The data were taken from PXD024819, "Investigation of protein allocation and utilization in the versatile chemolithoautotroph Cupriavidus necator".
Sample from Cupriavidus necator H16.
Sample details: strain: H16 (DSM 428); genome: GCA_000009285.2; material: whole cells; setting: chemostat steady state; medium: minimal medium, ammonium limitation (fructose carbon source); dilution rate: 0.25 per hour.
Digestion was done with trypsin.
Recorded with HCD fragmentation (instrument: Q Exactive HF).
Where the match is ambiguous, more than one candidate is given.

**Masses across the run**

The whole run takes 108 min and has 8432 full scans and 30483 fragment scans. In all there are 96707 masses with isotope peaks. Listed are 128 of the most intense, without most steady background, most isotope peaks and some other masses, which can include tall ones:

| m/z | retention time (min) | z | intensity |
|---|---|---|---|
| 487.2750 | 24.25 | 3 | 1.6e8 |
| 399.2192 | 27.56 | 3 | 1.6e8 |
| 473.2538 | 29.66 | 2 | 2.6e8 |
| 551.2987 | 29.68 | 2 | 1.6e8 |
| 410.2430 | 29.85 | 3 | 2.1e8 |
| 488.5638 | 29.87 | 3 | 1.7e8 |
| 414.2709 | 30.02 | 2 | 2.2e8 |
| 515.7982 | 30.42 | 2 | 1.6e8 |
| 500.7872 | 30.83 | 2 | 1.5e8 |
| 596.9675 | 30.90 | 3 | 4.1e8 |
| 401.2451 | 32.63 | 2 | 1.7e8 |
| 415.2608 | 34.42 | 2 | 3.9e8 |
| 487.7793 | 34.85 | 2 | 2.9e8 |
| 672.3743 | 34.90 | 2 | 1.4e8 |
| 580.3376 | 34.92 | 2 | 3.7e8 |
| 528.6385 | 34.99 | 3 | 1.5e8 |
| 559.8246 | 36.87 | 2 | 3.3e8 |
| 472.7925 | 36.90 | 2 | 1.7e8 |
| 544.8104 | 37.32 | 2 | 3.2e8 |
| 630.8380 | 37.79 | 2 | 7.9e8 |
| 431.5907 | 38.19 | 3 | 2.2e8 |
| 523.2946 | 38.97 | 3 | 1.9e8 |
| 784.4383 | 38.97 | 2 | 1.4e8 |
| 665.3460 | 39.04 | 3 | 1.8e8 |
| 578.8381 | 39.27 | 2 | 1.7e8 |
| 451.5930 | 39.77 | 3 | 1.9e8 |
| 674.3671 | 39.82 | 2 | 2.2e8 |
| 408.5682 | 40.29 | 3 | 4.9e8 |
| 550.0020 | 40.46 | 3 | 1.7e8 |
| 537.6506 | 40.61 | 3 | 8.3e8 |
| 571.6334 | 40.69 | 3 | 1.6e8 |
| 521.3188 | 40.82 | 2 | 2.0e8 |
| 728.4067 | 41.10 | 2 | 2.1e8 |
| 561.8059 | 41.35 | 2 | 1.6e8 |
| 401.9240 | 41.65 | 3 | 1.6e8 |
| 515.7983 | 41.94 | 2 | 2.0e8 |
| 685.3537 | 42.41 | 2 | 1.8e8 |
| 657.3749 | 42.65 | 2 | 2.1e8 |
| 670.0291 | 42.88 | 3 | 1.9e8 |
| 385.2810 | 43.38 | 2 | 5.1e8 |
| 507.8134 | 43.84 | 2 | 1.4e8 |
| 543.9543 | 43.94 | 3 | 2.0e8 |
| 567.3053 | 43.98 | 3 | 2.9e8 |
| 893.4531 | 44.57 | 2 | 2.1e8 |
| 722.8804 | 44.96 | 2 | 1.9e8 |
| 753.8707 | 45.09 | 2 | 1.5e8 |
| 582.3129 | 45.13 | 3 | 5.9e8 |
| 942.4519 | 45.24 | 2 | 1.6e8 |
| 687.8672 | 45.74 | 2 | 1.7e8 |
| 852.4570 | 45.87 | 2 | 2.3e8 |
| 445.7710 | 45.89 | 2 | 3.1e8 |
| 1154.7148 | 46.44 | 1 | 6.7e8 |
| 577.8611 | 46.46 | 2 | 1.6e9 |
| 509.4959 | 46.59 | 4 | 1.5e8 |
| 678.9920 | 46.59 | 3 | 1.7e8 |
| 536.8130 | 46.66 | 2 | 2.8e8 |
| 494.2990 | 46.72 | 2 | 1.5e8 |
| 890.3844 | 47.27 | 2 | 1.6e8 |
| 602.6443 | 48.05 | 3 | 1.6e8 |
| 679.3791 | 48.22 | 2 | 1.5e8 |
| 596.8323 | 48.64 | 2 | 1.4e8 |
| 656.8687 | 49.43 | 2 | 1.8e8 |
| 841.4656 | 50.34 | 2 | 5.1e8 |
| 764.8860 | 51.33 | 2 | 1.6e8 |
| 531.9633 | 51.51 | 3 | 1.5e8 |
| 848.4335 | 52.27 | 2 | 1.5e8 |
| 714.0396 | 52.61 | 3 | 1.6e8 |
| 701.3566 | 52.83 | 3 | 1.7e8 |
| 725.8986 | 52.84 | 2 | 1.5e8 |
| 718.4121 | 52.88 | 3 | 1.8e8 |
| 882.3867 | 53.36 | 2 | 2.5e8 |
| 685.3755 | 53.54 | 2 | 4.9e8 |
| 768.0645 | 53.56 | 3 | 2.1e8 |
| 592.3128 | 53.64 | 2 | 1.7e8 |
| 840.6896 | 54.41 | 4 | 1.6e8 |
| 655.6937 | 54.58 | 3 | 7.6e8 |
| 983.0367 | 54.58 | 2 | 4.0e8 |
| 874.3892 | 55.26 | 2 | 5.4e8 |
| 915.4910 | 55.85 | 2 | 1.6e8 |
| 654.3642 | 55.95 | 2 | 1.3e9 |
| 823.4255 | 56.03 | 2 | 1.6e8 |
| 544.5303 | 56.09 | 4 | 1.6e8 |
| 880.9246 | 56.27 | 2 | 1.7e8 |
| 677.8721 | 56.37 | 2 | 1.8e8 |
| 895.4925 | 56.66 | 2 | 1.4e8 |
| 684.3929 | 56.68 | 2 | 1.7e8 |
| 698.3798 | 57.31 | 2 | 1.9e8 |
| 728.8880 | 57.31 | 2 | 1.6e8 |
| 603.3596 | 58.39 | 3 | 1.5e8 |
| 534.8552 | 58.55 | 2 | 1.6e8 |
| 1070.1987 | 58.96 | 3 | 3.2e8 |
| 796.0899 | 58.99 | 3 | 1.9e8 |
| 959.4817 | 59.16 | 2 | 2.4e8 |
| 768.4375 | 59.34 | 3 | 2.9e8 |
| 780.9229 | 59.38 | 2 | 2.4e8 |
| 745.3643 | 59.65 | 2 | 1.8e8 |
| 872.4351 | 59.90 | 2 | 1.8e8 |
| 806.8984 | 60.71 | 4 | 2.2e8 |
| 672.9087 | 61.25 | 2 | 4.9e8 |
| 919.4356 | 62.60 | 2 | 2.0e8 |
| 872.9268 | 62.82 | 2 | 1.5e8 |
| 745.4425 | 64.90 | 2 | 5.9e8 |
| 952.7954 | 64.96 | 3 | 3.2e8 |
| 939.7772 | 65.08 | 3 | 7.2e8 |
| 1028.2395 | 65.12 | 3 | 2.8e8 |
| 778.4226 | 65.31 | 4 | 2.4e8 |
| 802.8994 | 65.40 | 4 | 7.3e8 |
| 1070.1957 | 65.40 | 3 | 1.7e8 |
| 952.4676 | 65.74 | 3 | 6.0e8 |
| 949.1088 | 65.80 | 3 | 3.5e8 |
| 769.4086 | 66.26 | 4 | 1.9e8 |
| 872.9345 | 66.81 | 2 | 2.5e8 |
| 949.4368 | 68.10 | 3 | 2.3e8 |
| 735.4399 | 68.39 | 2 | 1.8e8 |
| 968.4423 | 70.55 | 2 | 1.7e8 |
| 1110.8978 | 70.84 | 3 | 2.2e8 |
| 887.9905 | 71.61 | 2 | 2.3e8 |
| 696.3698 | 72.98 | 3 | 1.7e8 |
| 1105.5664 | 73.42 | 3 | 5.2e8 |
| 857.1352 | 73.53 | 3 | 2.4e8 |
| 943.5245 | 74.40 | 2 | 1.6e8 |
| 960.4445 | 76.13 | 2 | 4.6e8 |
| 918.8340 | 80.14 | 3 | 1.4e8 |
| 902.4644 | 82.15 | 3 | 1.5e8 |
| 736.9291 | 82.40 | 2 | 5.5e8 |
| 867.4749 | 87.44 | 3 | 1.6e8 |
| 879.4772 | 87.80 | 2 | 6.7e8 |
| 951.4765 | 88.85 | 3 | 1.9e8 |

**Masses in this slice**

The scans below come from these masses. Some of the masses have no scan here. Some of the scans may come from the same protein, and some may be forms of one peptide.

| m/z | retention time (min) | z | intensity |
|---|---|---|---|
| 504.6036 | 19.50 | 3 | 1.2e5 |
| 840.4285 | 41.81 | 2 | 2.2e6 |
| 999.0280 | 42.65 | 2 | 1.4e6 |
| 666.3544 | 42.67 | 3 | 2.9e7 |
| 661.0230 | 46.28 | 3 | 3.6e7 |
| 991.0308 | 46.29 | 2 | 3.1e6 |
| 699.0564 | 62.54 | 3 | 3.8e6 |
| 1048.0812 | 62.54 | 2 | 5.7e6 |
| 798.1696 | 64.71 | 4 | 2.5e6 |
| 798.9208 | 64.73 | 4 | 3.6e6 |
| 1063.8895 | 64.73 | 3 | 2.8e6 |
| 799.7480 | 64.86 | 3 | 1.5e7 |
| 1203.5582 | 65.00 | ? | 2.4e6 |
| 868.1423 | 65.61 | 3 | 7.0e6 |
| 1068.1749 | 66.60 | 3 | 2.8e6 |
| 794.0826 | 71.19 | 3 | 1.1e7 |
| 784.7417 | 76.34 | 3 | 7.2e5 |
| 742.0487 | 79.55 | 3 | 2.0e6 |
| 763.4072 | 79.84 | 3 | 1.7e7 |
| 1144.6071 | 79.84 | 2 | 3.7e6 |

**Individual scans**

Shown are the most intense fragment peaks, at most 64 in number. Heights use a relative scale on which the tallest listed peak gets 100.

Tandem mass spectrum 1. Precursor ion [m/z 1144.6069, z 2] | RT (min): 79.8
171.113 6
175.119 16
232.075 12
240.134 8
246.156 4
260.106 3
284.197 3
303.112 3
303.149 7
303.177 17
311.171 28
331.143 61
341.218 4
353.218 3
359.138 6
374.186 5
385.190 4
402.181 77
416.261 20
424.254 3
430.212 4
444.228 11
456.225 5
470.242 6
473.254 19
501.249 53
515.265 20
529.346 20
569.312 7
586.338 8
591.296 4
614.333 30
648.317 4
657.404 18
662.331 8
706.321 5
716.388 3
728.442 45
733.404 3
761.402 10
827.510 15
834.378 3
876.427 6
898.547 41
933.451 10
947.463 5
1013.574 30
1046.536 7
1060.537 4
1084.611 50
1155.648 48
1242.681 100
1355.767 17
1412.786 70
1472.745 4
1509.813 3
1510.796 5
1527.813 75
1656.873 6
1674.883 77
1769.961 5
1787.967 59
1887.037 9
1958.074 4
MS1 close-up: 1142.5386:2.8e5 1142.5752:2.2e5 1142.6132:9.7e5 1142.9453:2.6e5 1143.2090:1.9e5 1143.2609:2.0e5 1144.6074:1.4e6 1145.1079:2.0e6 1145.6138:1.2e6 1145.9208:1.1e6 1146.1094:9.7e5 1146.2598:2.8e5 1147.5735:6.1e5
What each peak is: 175.119: y1 +R, 303.177: y2 +Q, 416.261: y3 +L, 529.346: y4 +L, 657.404: y5 +Q, 728.442: y6 +A, 827.510: y7 +V, 898.547: y8 +A, 1013.574: y9 +D, 1084.611: y10 +A, 1155.648: y11 +A, 1242.681: y12 +S, 1355.767: y13 +L, 1412.786: y14 +G, 1527.813: y15 +D, 1674.883: y16 +F, 1787.967: y17 +L, 1887.037: y18 +V, 1958.074: y19 +A, 171.113: b2 +AV, 331.143: b3 +C[Carbamidomethyl], 402.181: b4 +A, 501.249: b5 +V, 614.333: b6 +L, 761.402: b7 +F, 876.427: b8 +D, 933.451: b9 +G, 1046.536: b10 +L, 1509.813: y15-H2O, 1510.796: y15-NH3, 1656.873: y16-H2O, 1769.961: y17-H2O, 303.149: a3, 374.186: a4, 473.254: a5, 586.338: a6, 733.404: a7, 232.075: C[Carbamidomethyl]A internal, 260.106: VC[Carbamidomethyl] internal, 284.197: AVL internal, 430.212: VC[Carbamidomethyl]AV internal, 444.228: C[Carbamidomethyl]AVL internal
Leading candidate: AVC[Carbamidomethyl]AVLFDGLSAADAVAQLLQR
ID confidence: 99%
From: Glycerol-3-phosphate dehydrogenase [NAD(P)+] (gpsA, Q0KET4)

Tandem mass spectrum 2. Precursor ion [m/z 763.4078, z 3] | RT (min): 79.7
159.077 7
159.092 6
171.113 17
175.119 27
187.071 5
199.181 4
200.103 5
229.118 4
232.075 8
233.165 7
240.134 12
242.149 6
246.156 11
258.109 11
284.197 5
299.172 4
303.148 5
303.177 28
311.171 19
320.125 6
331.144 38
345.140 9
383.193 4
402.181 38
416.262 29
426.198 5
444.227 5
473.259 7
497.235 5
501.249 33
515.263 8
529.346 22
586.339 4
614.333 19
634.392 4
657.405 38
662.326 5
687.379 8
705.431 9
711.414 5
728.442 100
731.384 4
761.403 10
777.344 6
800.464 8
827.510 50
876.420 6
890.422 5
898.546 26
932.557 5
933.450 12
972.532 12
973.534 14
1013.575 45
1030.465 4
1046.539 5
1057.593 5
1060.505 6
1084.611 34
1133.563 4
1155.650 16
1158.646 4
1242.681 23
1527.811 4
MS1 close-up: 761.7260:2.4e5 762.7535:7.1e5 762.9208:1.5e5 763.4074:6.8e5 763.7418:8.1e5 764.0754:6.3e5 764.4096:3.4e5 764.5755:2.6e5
Same neutral mass as scan 1, in a different charge state and at about the same time. Recurring here: that scan's y6, y7, y8, y9, y10, y11, y12 and y15.
What each peak is: 175.119: y1 +R, 303.177: y2 +Q, 416.262: y3 +L, 529.346: y4 +L, 657.405: y5 +Q, 728.442: y6 +A, 827.510: y7 +V, 898.546: y8 +A, 1013.575: y9 +D, 1084.611: y10 +A, 1155.650: y11 +A, 1242.681: y12 +S, 1527.811: y15 +DGL, 171.113: b2 +AV, 331.144: b3 +C[Carbamidomethyl], 402.181: b4 +A, 501.249: b5 +V, 614.333: b6 +L, 761.403: b7 +F, 876.420: b8 +D, 933.450: b9 +G, 1046.539: b10 +L, 1133.563: b11 +S, 711.414: y6-NH3, 303.148: a3, 586.339: a6, 159.077: SA internal, 187.071: AD internal, 200.103: AQ internal, 232.075: C[Carbamidomethyl]A internal, 242.149: QL internal, 258.109: AAD internal, 284.197: AVL internal, 299.172: VAQ internal, 320.125: FDG internal, 345.140: SAAD internal, 444.227: C[Carbamidomethyl]AVL internal
Leading candidate: AVC[Carbamidomethyl]AVLFDGLSAADAVAQLLQR
ID confidence: 99%
From: Glycerol-3-phosphate dehydrogenase [NAD(P)+] (gpsA, Q0KET4)

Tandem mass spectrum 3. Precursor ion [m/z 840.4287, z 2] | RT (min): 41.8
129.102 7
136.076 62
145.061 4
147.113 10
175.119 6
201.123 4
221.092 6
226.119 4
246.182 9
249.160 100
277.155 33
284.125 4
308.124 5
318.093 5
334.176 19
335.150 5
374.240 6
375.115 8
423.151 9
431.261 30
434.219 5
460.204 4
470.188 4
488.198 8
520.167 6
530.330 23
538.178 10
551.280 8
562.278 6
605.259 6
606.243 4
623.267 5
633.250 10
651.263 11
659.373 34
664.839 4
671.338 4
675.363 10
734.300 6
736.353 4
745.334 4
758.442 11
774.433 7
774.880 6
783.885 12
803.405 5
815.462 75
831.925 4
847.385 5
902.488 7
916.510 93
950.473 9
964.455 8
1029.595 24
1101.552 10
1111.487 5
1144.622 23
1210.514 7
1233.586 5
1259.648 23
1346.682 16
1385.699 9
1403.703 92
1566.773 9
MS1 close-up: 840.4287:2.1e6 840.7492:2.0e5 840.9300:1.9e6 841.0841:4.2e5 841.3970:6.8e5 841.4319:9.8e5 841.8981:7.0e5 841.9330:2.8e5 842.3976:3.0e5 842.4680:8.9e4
What each peak is: 147.113: y1 +K, 246.182: y2 +V, 374.240: y4 +GA, 431.261: y5 +G, 530.330: y6 +V, 659.373: y7 +E, 758.442: y8 +V, 815.462: y9 +G, 916.510: y10 +T, 1029.595: y11 +L, 1144.622: y12 +D, 1259.648: y13 +D, 1346.682: y14 +S, 1403.703: y15 +G, 1566.773: y16 +Y, 783.885: y16++, 277.155: b2 +IY, 334.176: b3 +G, 651.263: b6 +SDD, 129.102: y1-H2O, 664.839: y14-H2O++, 1385.699: y15-H2O, 774.880: y16-H2O++, 633.250: b6-H2O, 847.385: b8-H2O, 249.160: a2, 623.267: a6, 145.061: GS internal, 221.092: YG internal, 308.124: YGS internal, 318.093: SDD internal, 375.115: GSDD internal, 423.151: YGSD internal, 136.076: Y immonium
Leading candidate: IYGSDDLTGVEVGGAVK
ID confidence: 99%
From: Glycerol-3-phosphate dehydrogenase [NAD(P)+] (gpsA, Q0KET4)

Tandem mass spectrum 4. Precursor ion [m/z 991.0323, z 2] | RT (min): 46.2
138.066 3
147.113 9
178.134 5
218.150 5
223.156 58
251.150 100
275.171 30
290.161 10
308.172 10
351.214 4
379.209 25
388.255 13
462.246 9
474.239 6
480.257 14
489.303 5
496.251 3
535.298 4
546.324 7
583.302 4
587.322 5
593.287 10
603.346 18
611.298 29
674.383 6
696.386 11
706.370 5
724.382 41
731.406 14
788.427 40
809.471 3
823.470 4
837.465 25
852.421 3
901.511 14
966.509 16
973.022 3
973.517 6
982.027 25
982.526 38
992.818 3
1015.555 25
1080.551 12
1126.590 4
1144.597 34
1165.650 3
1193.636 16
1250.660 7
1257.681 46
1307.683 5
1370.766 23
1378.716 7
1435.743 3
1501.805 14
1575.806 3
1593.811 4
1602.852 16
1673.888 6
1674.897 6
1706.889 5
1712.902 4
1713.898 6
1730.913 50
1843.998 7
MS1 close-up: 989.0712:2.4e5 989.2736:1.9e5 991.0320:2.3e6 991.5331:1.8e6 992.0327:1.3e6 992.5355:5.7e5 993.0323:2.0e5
What each peak is: 147.113: y1 +K, 218.150: y2 +A, 275.171: y3 +G, 388.255: y4 +I, 489.303: y5 +T, 546.324: y6 +G, 603.346: y7 +G, 674.383: y8 +A, 731.406: y9 +G, 788.427: y10 +G, 901.511: y11 +L, 1015.555: y12 +N, 1144.597: y13 +E, 1257.681: y14 +I, 1370.766: y15 +I, 1501.805: y16 +M, 1602.852: y17 +T, 1673.888: y18 +A, 1730.913: y19 +G, 1843.998: y20 +L, 251.150: b2 +HL, 308.172: b3 +G, 379.209: b4 +A, 480.257: b5 +T, 611.298: b6 +M, 724.382: b7 +I, 837.465: b8 +I, 966.509: b9 +E, 1080.551: b10 +N, 1193.636: b11 +L, 1250.660: b12 +G, 1307.683: b13 +G, 1378.716: b14 +A, 1435.743: b15 +G, 1593.811: b17 +GT, 1706.889: b18 +I, 1126.590: y13-H2O, 1712.902: y19-H2O, 1713.898: y19-NH3, 290.161: b3-H2O, 462.246: b5-H2O, 593.287: b6-H2O, 706.370: b7-H2O, 1575.806: b17-H2O, 223.156: a2, 351.214: a4, 583.302: a6, 696.386: a7, 809.471: a8, 982.027: p-H2O++, 982.526: p-NH3++, 1674.897: y18 iso1
Leading candidate: HLGATMIIENLGGAGGTIGAK
ID confidence: 99%
From: Probable extra-cytoplasmic solute receptor (H16_A0198, Q0KF71)

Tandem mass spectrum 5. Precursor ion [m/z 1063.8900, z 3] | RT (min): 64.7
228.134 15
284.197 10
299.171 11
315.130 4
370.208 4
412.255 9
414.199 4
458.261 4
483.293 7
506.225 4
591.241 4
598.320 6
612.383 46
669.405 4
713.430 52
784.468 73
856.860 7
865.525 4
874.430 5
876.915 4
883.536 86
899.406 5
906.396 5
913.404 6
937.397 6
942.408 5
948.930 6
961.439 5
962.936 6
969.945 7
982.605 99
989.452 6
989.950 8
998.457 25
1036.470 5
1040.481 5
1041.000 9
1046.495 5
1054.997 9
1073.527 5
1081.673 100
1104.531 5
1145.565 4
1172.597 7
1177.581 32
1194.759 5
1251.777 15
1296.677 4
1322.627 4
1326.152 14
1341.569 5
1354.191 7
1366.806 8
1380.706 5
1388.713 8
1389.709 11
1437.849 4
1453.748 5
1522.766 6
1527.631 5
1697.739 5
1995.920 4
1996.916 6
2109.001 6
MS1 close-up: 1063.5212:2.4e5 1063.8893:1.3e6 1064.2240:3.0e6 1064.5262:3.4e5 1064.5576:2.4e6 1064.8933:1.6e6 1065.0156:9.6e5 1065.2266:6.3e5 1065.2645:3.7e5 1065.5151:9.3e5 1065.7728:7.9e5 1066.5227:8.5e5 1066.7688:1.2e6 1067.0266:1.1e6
What each peak is: 612.383: y6, 713.430: y7 +T, 784.468: y8 +A, 883.536: y9 +V, 982.605: y10 +V, 1081.673: y11 +V, 1194.759: y12 +I, 1251.777: y13 +G, 1366.806: y14 +D, 1437.849: y15 +A, 1296.677: y26++, 1354.191: y27++ +D, 1389.709: y28++ +A, 1453.748: y29++ +Q, 284.197: b3 +LAV, 412.255: b4 +Q, 483.293: b5 +A, 598.320: b6 +D, 874.430: b8 +FE, 1073.527: b10 +QA, 1172.597: b11 +V, 1522.766: b15, 876.915: b17++ +DD, 969.945: b19++ +AD, 1995.920: b20 +G, 998.457: b20++, 2109.001: b21 +I, 1054.997: b21++, 1104.531: b22++ +V, 865.525: y9-H2O, 961.439: b19-NH3++, 989.452: b20-H2O++, 989.950: b20-NH3++, 228.134: VQ internal, 299.171: AVQ internal, 315.130: QAD internal, 370.208: AVQA internal, 414.199: VQAD internal, 1996.916: b20 iso1
Leading candidate: LAVQADFEQAVAHAADDADGIVVVATPVAGLR
ID confidence: 99%
From: Glycerol-3-phosphate dehydrogenase [NAD(P)+] (gpsA, Q0KET4)

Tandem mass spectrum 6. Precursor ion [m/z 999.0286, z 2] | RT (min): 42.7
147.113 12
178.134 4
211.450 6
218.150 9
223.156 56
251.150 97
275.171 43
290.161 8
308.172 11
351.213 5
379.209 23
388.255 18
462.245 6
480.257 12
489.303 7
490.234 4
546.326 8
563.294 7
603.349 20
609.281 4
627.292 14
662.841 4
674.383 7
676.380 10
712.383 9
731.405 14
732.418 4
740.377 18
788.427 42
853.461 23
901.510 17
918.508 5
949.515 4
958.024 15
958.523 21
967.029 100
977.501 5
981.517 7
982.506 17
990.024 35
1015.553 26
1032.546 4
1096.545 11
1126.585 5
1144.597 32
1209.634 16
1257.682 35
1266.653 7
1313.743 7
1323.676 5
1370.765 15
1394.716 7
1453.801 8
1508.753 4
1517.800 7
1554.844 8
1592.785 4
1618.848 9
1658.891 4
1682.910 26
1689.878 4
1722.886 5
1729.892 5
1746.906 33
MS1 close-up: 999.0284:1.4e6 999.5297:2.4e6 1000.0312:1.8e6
Compared with scan 4, this peptide measures about 15.99 Da heavier. The peaks in common include that scan's y8, y9, y10, y11, y12, y13, y14 and y15. Shifted by that mass: scan 4's b6 to 627.292, b7 to 740.377, b8 to 853.461, b9 to 982.506, b10 to 1096.545.
What each peak is: 147.113: y1 +K, 218.150: y2 +A, 275.171: y3 +G, 388.255: y4 +I, 489.303: y5 +T, 546.326: y6 +G, 603.349: y7 +G, 674.383: y8 +A, 731.405: y9 +G, 788.427: y10 +G, 901.510: y11 +L, 1015.553: y12 +N, 1144.597: y13 +E, 1257.682: y14 +I, 1370.765: y15 +I, 1517.800: y16 +M[Oxidation], 1618.848: y17 +T, 1689.878: y18 +A, 1746.906: y19 +G, 251.150: b2 +HL, 308.172: b3 +G, 379.209: b4 +A, 480.257: b5 +T, 627.292: b6 +M[Oxidation], 740.377: b7 +I, 853.461: b8 +I, 982.506: b9 +E, 1096.545: b10 +N, 1209.634: b11 +L, 1266.653: b12 +G, 1323.676: b13 +G, 1394.716: b14 +A, 1508.753: b16 +GG, 1722.886: b18 +TI, 1126.585: y13-H2O, 1453.801: y16-CH4SO, 1554.844: y17-CH4SO, 1682.910: y19-CH4SO, 1729.892: y19-NH3, 290.161: b3-H2O, 462.245: b5-H2O, 563.294: b6-CH4SO, 609.281: b6-H2O, 676.380: b7-CH4SO, 918.508: b9-CH4SO, 1032.546: b10-CH4SO, 1592.785: b17-NH3, 1658.891: b18-CH4SO, 223.156: a2, 351.213: a4, 712.383: a7, 967.029: p-CH4SO++, 990.024: p-H2O++
Leading candidate: HLGATM[Oxidation]IIENLGGAGGTIGAK
ID confidence: 99%
From: Probable extra-cytoplasmic solute receptor (H16_A0198, Q0KF71)

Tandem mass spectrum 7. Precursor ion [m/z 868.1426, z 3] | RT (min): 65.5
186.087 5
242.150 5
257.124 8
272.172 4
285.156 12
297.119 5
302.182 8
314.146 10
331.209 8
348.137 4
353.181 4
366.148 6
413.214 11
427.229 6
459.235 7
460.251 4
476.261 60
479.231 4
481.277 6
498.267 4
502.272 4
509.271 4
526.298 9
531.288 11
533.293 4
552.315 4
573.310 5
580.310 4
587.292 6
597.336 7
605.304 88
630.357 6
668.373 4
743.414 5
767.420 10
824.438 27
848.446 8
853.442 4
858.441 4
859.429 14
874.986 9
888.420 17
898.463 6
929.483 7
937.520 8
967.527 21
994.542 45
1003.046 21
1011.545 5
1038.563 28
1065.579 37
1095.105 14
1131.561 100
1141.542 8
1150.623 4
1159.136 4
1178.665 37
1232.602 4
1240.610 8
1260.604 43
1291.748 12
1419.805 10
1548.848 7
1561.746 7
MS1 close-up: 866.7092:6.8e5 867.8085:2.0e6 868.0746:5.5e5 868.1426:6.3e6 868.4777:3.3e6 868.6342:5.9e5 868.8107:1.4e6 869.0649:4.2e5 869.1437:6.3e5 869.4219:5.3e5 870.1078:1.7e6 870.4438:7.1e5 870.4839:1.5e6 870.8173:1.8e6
What each peak is: 331.209: y3 +GVR, 460.251: y4 +E, 531.288: y5 +A, 630.357: y6 +V, 767.420: y7 +H, 824.438: y8 +G, 937.520: y9 +L, 994.542: y10 +G, 1065.579: y11 +A, 533.293: y11++, 1178.665: y12 +L, 1291.748: y13 +I, 1419.805: y14 +Q, 1548.848: y15 +E, 874.986: y17++ +SL, 967.527: y19++ +GQ, 1003.046: y20++ +A, 1038.563: y21++ +A, 1095.105: y22++ +L, 1159.136: y23++ +Q, 285.156: b3 +VGQ, 413.214: b4 +Q, 526.298: b5 +L, 597.336: b6 +A, 668.373: b7 +A, 1150.623: y23-NH3++, 509.271: b5-NH3, 580.310: b6-NH3, 186.087: GQ internal, 242.150: QL internal, 257.124: QQ internal, 314.146: GQQ internal, 427.229: GQQL internal
Leading candidate: VGQQLAAGQSLEQILAGLGHVAEGVR with an M+1 precursor
ID confidence: 99%
From: Glycerol-3-phosphate dehydrogenase [NAD(P)+] (gpsA, Q0KET4)

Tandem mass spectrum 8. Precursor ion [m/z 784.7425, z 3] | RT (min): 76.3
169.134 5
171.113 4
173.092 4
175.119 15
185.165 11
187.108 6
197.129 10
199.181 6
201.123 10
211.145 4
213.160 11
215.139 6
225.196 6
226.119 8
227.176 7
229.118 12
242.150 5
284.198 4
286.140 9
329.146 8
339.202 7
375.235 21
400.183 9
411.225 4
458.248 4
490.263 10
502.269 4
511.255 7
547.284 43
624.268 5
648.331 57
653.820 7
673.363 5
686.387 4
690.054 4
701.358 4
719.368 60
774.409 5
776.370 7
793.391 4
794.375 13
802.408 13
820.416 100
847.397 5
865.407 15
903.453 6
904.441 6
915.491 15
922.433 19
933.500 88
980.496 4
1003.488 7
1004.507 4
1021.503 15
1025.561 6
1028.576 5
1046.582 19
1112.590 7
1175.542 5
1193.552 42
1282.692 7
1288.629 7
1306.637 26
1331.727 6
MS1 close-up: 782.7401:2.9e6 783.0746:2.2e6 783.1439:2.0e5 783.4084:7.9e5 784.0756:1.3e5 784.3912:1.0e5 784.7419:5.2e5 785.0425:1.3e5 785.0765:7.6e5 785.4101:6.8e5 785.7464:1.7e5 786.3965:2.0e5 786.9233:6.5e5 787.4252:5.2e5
What each peak is: 175.119: y1 +R, 375.235: y3 +LS, 490.263: y4 +D, 547.284: y5 +G, 648.331: y6 +T, 719.368: y7 +A, 820.416: y8 +T, 933.500: y9 +L, 1046.582: y10 +I, 1331.727: y13 +GDL, 229.118: b2 +VE, 624.268: b5 +TFM[Oxidation], 794.375: b7 +GL, 865.407: b8 +A, 922.433: b9 +G, 1021.503: b10 +V, 1193.552: b12 +GD, 1306.637: b13 +L, 701.358: y7-H2O, 802.408: y8-H2O, 915.491: y9-H2O, 458.248: y9-H2O++, 1028.576: y10-H2O, 776.370: b7-H2O, 847.397: b8-H2O, 1003.488: b10-H2O, 1175.542: b12-H2O, 1288.629: b13-H2O, 201.123: a2, 171.113: GL internal, 173.092: TA internal, 197.129: LT-H2O internal, 199.181: LI-CO internal, 215.139: LT internal, 227.176: LI internal, 242.150: GLA internal, 286.140: GDL internal, 329.146: GVGD internal
Leading candidate: VETFM[Oxidation]GLAGVGDLILTATGDLSR
ID confidence: 99%
From: Glycerol-3-phosphate dehydrogenase [NAD(P)+] (gpsA, Q0KET4)

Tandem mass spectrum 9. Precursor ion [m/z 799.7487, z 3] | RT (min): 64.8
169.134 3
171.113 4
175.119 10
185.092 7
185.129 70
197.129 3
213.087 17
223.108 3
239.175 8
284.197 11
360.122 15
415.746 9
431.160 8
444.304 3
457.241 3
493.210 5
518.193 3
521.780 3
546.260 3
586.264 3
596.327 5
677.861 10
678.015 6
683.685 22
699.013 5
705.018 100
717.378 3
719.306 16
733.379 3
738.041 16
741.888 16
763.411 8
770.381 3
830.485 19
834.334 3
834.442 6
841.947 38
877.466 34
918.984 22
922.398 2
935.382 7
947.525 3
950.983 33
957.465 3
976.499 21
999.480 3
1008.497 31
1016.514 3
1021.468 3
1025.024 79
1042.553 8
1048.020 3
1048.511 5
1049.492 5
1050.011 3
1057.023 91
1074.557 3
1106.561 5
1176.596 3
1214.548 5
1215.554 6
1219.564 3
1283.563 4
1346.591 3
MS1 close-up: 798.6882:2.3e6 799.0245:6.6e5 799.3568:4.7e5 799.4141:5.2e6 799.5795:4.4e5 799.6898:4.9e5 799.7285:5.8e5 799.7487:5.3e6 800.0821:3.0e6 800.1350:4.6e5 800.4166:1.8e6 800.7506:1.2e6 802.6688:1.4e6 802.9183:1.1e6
What each peak is: 175.119: y1 +R, 444.304: y3 +IR, 830.485: y7, 415.746: y7++, 596.327: y10++ +VFD, 677.861: y11++ +Y, 741.888: y12++ +Q, 841.947: y14++ +SL, 877.466: y15++ +A, 950.983: y16++ +M[Oxidation], 1008.497: y17++ +D, 1057.023: y18++ +P, 705.018: y18+++, 1106.561: y19++ +V, 738.041: y19+++, 185.129: b2 +LA, 284.197: b3 +V, 733.379: y12-NH3++, 918.984: y16-CH4SO++, 976.499: y17-CH4SO++, 1025.024: y18-CH4SO++, 1048.020: y18-H2O++, 1048.511: y18-NH3++, 1074.557: y19-CH4SO++, 169.134: VP-CO internal, 171.113: AV internal, 185.092: PD-CO internal, 197.129: VP internal, 213.087: PD internal, 360.122: PDM[Oxidation] internal, 431.160: PDM[Oxidation]A internal, 518.193: PDM[Oxidation]AS internal
Leading candidate: LAVPDM[Oxidation]ASLQYVFDAVSEIRR with an M+1 precursor
ID confidence: 99%
From: Uroporphyrinogen decarboxylase (hemE, Q0K5N1)

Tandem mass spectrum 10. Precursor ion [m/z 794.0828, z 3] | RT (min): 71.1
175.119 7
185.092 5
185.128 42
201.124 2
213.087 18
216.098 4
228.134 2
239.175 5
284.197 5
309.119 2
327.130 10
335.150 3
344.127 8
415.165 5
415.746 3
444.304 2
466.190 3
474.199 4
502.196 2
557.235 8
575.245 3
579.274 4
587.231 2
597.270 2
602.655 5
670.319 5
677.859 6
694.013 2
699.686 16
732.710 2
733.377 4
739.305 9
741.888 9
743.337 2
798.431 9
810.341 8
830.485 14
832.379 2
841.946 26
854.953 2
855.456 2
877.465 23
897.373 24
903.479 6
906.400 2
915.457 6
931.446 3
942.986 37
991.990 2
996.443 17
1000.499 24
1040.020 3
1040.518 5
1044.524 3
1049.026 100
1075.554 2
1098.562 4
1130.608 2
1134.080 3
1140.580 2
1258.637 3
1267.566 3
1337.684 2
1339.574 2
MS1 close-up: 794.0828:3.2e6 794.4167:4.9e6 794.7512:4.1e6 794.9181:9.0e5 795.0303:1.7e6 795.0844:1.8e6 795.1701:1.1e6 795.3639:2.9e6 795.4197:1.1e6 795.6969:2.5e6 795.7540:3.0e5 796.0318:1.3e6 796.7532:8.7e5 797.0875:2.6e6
What each peak is: 175.119: y1 +R, 444.304: y3 +IR, 830.485: y7, 415.746: y7++, 677.859: y11++, 741.888: y12++ +Q, 798.431: y13++ +L, 841.946: y14++ +S, 877.465: y15++ +A, 942.986: y16++ +M, 1000.499: y17++ +D, 1049.026: y18++ +P, 699.686: y18+++, 1098.562: y19++ +V, 732.710: y19+++, 1134.080: y20++ +A, 185.128: b2 +LA, 284.197: b3 +V, 1075.554: y9-NH3, 1337.684: y11-NH3, 733.377: y12-NH3++, 991.990: y17-NH3++, 1040.020: y18-H2O++, 1040.518: y18-NH3++, 185.092: PD-CO internal, 201.124: SL internal, 213.087: PD internal, 344.127: PDM internal, 415.165: PDMA internal, 502.196: PDMAS internal
Leading candidate: LAVPDMASLQYVFDAVSEIRR
ID confidence: 99%
From: Uroporphyrinogen decarboxylase (hemE, Q0K5N1)

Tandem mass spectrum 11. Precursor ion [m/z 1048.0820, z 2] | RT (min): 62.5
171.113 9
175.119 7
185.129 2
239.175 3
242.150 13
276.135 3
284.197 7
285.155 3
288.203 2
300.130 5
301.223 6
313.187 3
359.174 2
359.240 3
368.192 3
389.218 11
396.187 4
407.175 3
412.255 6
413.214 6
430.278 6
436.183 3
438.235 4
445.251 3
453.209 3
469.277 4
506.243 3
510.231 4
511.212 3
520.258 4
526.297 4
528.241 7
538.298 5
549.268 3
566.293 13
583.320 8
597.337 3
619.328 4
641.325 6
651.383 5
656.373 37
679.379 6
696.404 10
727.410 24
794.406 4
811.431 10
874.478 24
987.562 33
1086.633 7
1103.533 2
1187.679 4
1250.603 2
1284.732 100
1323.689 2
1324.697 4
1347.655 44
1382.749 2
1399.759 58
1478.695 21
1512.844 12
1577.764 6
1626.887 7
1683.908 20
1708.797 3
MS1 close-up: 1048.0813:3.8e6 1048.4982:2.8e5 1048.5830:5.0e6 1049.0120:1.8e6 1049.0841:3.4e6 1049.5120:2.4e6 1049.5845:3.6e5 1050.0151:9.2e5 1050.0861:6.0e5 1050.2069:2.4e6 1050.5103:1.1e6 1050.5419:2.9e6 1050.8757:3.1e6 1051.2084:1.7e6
What each peak is: 175.119: y1 +R, 288.203: y2 +I, 359.240: y3 +A, 430.278: y4 +A, 656.373: y6 +PE, 727.410: y7 +A, 874.478: y8 +F, 987.562: y9 +L, 1086.633: y10 +V, 1187.679: y11 +T, 1284.732: y12 +P, 1399.759: y13 +D, 1512.844: y14 +I, 1626.887: y15 +N, 1683.908: y16 +G, 171.113: b2 +VA, 284.197: b3 +L, 412.255: b4 +Q, 469.277: b5 +G, 583.320: b6 +N, 696.404: b7 +I, 811.431: b8 +D, 566.293: b6-NH3, 679.379: b7-NH3, 794.406: b8-NH3, 185.129: AL internal, 242.150: LQ internal, 285.155: GNI internal, 300.130: QGN internal, 313.187: ALQ internal, 413.214: LQGN internal
Leading candidate: VALQGNIDPTVLFAPEAAIR
ID confidence: 99%
From: Uroporphyrinogen decarboxylase (hemE, Q0K5N1)
Further peaks fit a co-eluting peptide: IFQMVMPFDEATLEAAQR (2+), giving 389.218: b3, 445.251: y4, 520.258: b4, 619.328: b5, 1103.533: y10, 1250.603: y11, 1347.655: y12, 1478.695: y13, 1577.764: y14, 1708.797: y15

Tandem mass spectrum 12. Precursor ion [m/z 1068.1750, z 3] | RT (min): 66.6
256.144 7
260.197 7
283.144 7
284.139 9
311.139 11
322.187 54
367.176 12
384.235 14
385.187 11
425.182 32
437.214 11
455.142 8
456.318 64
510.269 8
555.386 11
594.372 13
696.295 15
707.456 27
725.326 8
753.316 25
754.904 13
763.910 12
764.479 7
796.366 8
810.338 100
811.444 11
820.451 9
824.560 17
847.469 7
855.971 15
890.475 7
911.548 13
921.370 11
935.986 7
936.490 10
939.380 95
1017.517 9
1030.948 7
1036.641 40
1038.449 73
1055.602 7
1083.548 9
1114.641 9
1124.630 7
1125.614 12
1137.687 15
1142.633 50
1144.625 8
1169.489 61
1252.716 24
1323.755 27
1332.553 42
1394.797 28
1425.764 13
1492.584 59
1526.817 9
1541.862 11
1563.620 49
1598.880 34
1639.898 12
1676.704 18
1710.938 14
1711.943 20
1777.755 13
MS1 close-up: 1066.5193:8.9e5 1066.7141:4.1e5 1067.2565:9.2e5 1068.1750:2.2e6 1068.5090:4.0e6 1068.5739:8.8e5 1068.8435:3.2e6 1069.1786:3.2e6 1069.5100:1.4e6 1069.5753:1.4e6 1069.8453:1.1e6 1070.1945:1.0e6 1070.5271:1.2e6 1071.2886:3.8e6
What each peak is: 322.187: y2 +FR, 437.214: y3 +D, 696.295: y6 +GSD, 753.316: y7 +G, 810.338: y8 +G, 939.380: y9 +E, 1038.449: y10 +V, 1169.489: y11 +M, 1332.553: y12 +Y, 1492.584: y13 +C[Carbamidomethyl], 1563.620: y14 +A, 1676.704: y15 +L, 1777.755: y16 +T, 1030.948: y18++ +PW, 384.235: b3 +QRV, 594.372: b5 +PL, 707.456: b6 +I, 764.479: b7 +G, 911.548: b8 +F, 1055.602: b10 +SG, 1142.633: b11 +S, 1425.764: b13 +PW, 1526.817: b14 +T, 763.910: b14++, 1639.898: b15 +L, 820.451: b15++, 1710.938: b16 +A, 855.971: b16++, 935.986: b17++ +C[Carbamidomethyl], 1017.517: b18++ +Y, 311.139: y5-H2O++, 921.370: y9-H2O, 1124.630: b11-H2O, 1125.614: b11-NH3, 754.904: b14-H2O++, 811.444: b15-H2O++, 1114.641: a11, 256.144: PW-CO internal, 284.139: PW internal, 367.176: PWT-H2O internal, 385.187: PWT internal, 455.142: C[Carbamidomethyl]YM internal, 936.490: b17++ iso1, 1711.943: b16 iso1
Leading candidate: QRVPLIGFSGSPWTLAC[Carbamidomethyl]YMVEGGGSDDFR
ID confidence: 99%
From: Uroporphyrinogen decarboxylase (hemE, Q0K5N1)

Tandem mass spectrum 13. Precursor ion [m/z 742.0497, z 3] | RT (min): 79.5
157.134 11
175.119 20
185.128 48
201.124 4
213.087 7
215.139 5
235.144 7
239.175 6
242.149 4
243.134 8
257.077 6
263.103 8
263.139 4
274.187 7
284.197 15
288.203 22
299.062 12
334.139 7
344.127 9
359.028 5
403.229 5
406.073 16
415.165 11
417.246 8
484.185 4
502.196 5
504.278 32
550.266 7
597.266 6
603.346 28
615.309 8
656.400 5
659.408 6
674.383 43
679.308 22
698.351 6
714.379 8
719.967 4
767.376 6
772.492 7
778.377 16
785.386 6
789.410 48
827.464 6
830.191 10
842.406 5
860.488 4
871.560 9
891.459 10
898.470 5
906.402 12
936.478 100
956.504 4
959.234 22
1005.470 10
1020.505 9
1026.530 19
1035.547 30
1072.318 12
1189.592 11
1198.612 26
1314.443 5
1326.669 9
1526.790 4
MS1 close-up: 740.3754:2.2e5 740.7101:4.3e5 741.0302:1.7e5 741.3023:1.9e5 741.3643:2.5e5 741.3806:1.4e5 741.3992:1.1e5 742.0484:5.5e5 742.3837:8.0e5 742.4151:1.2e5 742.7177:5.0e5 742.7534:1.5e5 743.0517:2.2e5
Against scan 10, this peptide measures about 156.10 Da lighter. Recurring here: scan 10's b2, b3 and y1. Shifted by that mass, divided by the ion's charge: that scan's y3 to 288.203 (y2 here), y7 to 674.383 (y6 here), y19++ to 1020.505 (y18++ here).
What each peak is: 175.119: y1 +R, 288.203: y2 +I, 417.246: y3 +E, 504.278: y4 +S, 603.346: y5 +V, 674.383: y6 +A, 789.410: y7 +D, 936.478: y8 +F, 1035.547: y9 +V, 1198.612: y10 +Y, 1326.669: y11 +Q, 1526.790: y13 +SL, 1020.505: y18++, 185.128: b2 +LA, 284.197: b3 +V, 698.351: b7, 785.386: b8 +S, 898.470: b9 +L, 1026.530: b10 +Q, 1189.592: b11 +Y, 767.376: b8-H2O, 157.134: a2, 201.124: SL internal, 213.087: PD internal, 215.139: EI-CO internal, 235.144: YV-CO internal, 242.149: LQ internal, 243.134: EI internal, 263.103: FD internal, 263.139: YV internal, 334.139: FDA internal, 344.127: PDM internal, 415.165: PDMA internal, 502.196: PDMAS internal
Leading candidate: LAVPDMASLQYVFDAVSEIR
ID confidence: 99%
From: Uroporphyrinogen decarboxylase (hemE, Q0K5N1)

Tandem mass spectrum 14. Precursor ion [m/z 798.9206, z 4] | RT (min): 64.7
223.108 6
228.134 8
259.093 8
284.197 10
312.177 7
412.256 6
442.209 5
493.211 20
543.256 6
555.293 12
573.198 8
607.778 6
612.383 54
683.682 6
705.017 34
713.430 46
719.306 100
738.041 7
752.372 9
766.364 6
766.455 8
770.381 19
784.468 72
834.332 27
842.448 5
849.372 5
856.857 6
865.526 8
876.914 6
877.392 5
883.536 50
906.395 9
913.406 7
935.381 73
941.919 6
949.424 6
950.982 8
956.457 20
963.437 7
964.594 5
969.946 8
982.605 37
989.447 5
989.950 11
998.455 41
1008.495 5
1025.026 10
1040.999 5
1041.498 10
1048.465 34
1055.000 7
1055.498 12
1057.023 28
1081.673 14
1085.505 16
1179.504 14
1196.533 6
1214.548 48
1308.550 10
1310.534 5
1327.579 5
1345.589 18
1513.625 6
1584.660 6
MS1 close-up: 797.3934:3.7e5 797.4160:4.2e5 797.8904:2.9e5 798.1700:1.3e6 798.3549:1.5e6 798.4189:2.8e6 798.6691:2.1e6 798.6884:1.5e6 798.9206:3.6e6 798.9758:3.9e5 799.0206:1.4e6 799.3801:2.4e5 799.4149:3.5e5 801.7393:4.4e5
What each peak is: 612.383: y6, 713.430: y7 +T, 784.468: y8 +A, 883.536: y9 +V, 982.605: y10 +V, 1081.673: y11 +V, 284.197: b3 +LAV, 412.256: b4 +Q, 876.914: b17++, 969.946: b19++ +AD, 998.455: b20++ +G, 1055.000: b21++ +I, 766.455: y8-H2O, 865.526: y9-H2O, 964.594: y10-H2O, 989.447: b20-H2O++, 989.950: b20-NH3++, 228.134: VAG internal, 1055.498: b21++ iso1
Leading candidate: LAVQADFEQAVAHAADDADGIVVVATPVAGLR with an M+3 precursor
ID confidence: 90%
From: Glycerol-3-phosphate dehydrogenase [NAD(P)+] (gpsA, Q0KET4)

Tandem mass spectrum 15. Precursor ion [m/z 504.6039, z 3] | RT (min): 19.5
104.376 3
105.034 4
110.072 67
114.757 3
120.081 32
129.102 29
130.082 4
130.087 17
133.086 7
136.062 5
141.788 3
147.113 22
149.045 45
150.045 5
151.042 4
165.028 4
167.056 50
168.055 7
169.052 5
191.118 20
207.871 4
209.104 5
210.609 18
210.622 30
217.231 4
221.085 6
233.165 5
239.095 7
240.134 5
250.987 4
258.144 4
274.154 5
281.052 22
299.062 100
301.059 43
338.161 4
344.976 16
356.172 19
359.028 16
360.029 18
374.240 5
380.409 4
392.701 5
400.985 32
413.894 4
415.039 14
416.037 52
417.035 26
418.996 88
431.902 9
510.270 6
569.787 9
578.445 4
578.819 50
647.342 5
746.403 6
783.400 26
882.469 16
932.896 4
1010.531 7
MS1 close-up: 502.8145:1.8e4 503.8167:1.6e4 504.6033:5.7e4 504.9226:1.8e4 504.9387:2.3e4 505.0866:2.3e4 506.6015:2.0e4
What each peak is: 147.113: y1 +K, 374.240: y3 +VQ, 578.819: y10++, 431.902: y11+++ +H, 356.172: b3 +FAH, 569.787: b10++, 129.102: y1-H2O, 130.087: y1-NH3, 258.144: y2-NH3, 338.161: b3-H2O, 191.118: a2, 110.072: H immonium, 120.081: F immonium
Leading candidate: FAHPLRTEADVQK
ID confidence: 80%
Alternative assignments: anything else (prob. 20%)
From: Uroporphyrinogen decarboxylase (hemE, Q0K5N1), if the peptide is right

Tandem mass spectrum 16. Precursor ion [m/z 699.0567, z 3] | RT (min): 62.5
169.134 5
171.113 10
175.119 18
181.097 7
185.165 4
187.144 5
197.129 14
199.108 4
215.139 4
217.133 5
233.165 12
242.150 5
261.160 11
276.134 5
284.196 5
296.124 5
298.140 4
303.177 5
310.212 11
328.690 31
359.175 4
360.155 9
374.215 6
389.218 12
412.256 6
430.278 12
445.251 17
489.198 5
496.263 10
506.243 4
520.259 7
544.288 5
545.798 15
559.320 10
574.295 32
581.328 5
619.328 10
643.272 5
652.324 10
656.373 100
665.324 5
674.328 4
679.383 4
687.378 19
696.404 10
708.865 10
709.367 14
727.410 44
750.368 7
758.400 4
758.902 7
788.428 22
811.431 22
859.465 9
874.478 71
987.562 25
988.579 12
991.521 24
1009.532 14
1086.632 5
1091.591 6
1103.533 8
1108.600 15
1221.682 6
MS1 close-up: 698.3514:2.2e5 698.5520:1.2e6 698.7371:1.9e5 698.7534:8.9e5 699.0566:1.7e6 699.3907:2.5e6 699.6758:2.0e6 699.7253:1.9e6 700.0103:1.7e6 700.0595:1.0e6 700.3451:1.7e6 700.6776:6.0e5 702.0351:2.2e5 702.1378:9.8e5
Same neutral mass as scan 11, at another charge and at about the same time. Shared peaks include scan 11's b8, y1, y4, y6, y7, y8, y9 and y10.
What each peak is: 175.119: y1 +R, 430.278: y4 +AAI, 559.320: y5 +E, 656.373: y6 +P, 328.690: y6++, 727.410: y7 +A, 874.478: y8 +F, 987.562: y9 +L, 1086.632: y10 +V, 171.113: b2 +VA, 284.196: b3 +L, 412.256: b4 +Q, 696.404: b7 +GNI, 811.431: b8 +D, 1009.532: b10 +PT, 1108.600: b11 +V, 1221.682: b12 +L, 679.383: b7-NH3, 991.521: b10-H2O, 181.097: PT-H2O internal, 199.108: PT internal, 242.150: LQ internal, 298.140: APE internal
Leading candidate: VALQGNIDPTVLFAPEAAIR
ID confidence: 99%
From: Uroporphyrinogen decarboxylase (hemE, Q0K5N1)
Further peaks fit a co-eluting peptide: IFQMVMPFDEATLEAAQR (3+), giving 261.160: b2, 303.177: y2, 374.215: y3, 389.218: b3, 445.251: y4, 520.259: b4, 574.295: y5, 619.328: b5, 687.378: y6, 750.368: b6, 788.428: y7, 859.465: y8, 1103.533: y10

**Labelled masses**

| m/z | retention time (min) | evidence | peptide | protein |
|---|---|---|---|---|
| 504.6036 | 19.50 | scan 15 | FAHPLRTEADVQK (uncertain) | hemE, if the peptide is right |
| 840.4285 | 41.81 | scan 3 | IYGSDDLTGVEVGGAVK | gpsA |
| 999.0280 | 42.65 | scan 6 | HLGATM[Oxidation]IIENLGGAGGTIGAK | Probable extra-cytoplasmic solute receptor (Q0KF71) |
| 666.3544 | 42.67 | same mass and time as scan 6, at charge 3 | HLGATM[Oxidation]IIENLGGAGGTIGAK | Probable extra-cytoplasmic solute receptor (Q0KF71) |
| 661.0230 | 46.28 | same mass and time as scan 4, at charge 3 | HLGATMIIENLGGAGGTIGAK | Probable extra-cytoplasmic solute receptor (Q0KF71) |
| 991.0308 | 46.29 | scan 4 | HLGATMIIENLGGAGGTIGAK | Probable extra-cytoplasmic solute receptor (Q0KF71) |
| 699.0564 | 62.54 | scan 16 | VALQGNIDPTVLFAPEAAIR | hemE |
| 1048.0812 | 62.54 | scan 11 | VALQGNIDPTVLFAPEAAIR | hemE |
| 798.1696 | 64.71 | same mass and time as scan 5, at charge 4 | LAVQADFEQAVAHAADDADGIVVVATPVAGLR | gpsA |
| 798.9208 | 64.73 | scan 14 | LAVQADFEQAVAHAADDADGIVVVATPVAGLR with an M+3 precursor | gpsA |
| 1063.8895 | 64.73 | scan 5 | LAVQADFEQAVAHAADDADGIVVVATPVAGLR | gpsA |
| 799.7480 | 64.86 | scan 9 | LAVPDM[Oxidation]ASLQYVFDAVSEIRR with an M+1 precursor | hemE |
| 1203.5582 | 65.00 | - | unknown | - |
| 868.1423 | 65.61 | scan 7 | VGQQLAAGQSLEQILAGLGHVAEGVR with an M+1 precursor | gpsA |
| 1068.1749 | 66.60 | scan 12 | QRVPLIGFSGSPWTLAC[Carbamidomethyl]YMVEGGGSDDFR | hemE |
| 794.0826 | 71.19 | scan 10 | LAVPDMASLQYVFDAVSEIRR | hemE |
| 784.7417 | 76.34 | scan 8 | VETFM[Oxidation]GLAGVGDLILTATGDLSR | gpsA |
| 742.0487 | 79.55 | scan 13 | LAVPDMASLQYVFDAVSEIR | hemE |
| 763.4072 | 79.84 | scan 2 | AVC[Carbamidomethyl]AVLFDGLSAADAVAQLLQR | gpsA |
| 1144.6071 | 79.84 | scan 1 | AVC[Carbamidomethyl]AVLFDGLSAADAVAQLLQR | gpsA |

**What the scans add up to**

- Scans 1, 2, 3, 5, 7, 8 and 14: 5 peptides of Glycerol-3-phosphate dehydrogenase [NAD(P)+] (gpsA, Q0KET4). These scans cover residues 57-88, 182-198, 240-262, 266-291 and 312-333 of its 338 residues.
- Scans 9, 10, 11, 12, 13 and 16: 4 peptides of Uroporphyrinogen decarboxylase (hemE, Q0K5N1). These scans cover residues 112-132, 140-168 and 289-308 of its 363 residues. Scan 15 may belong here too.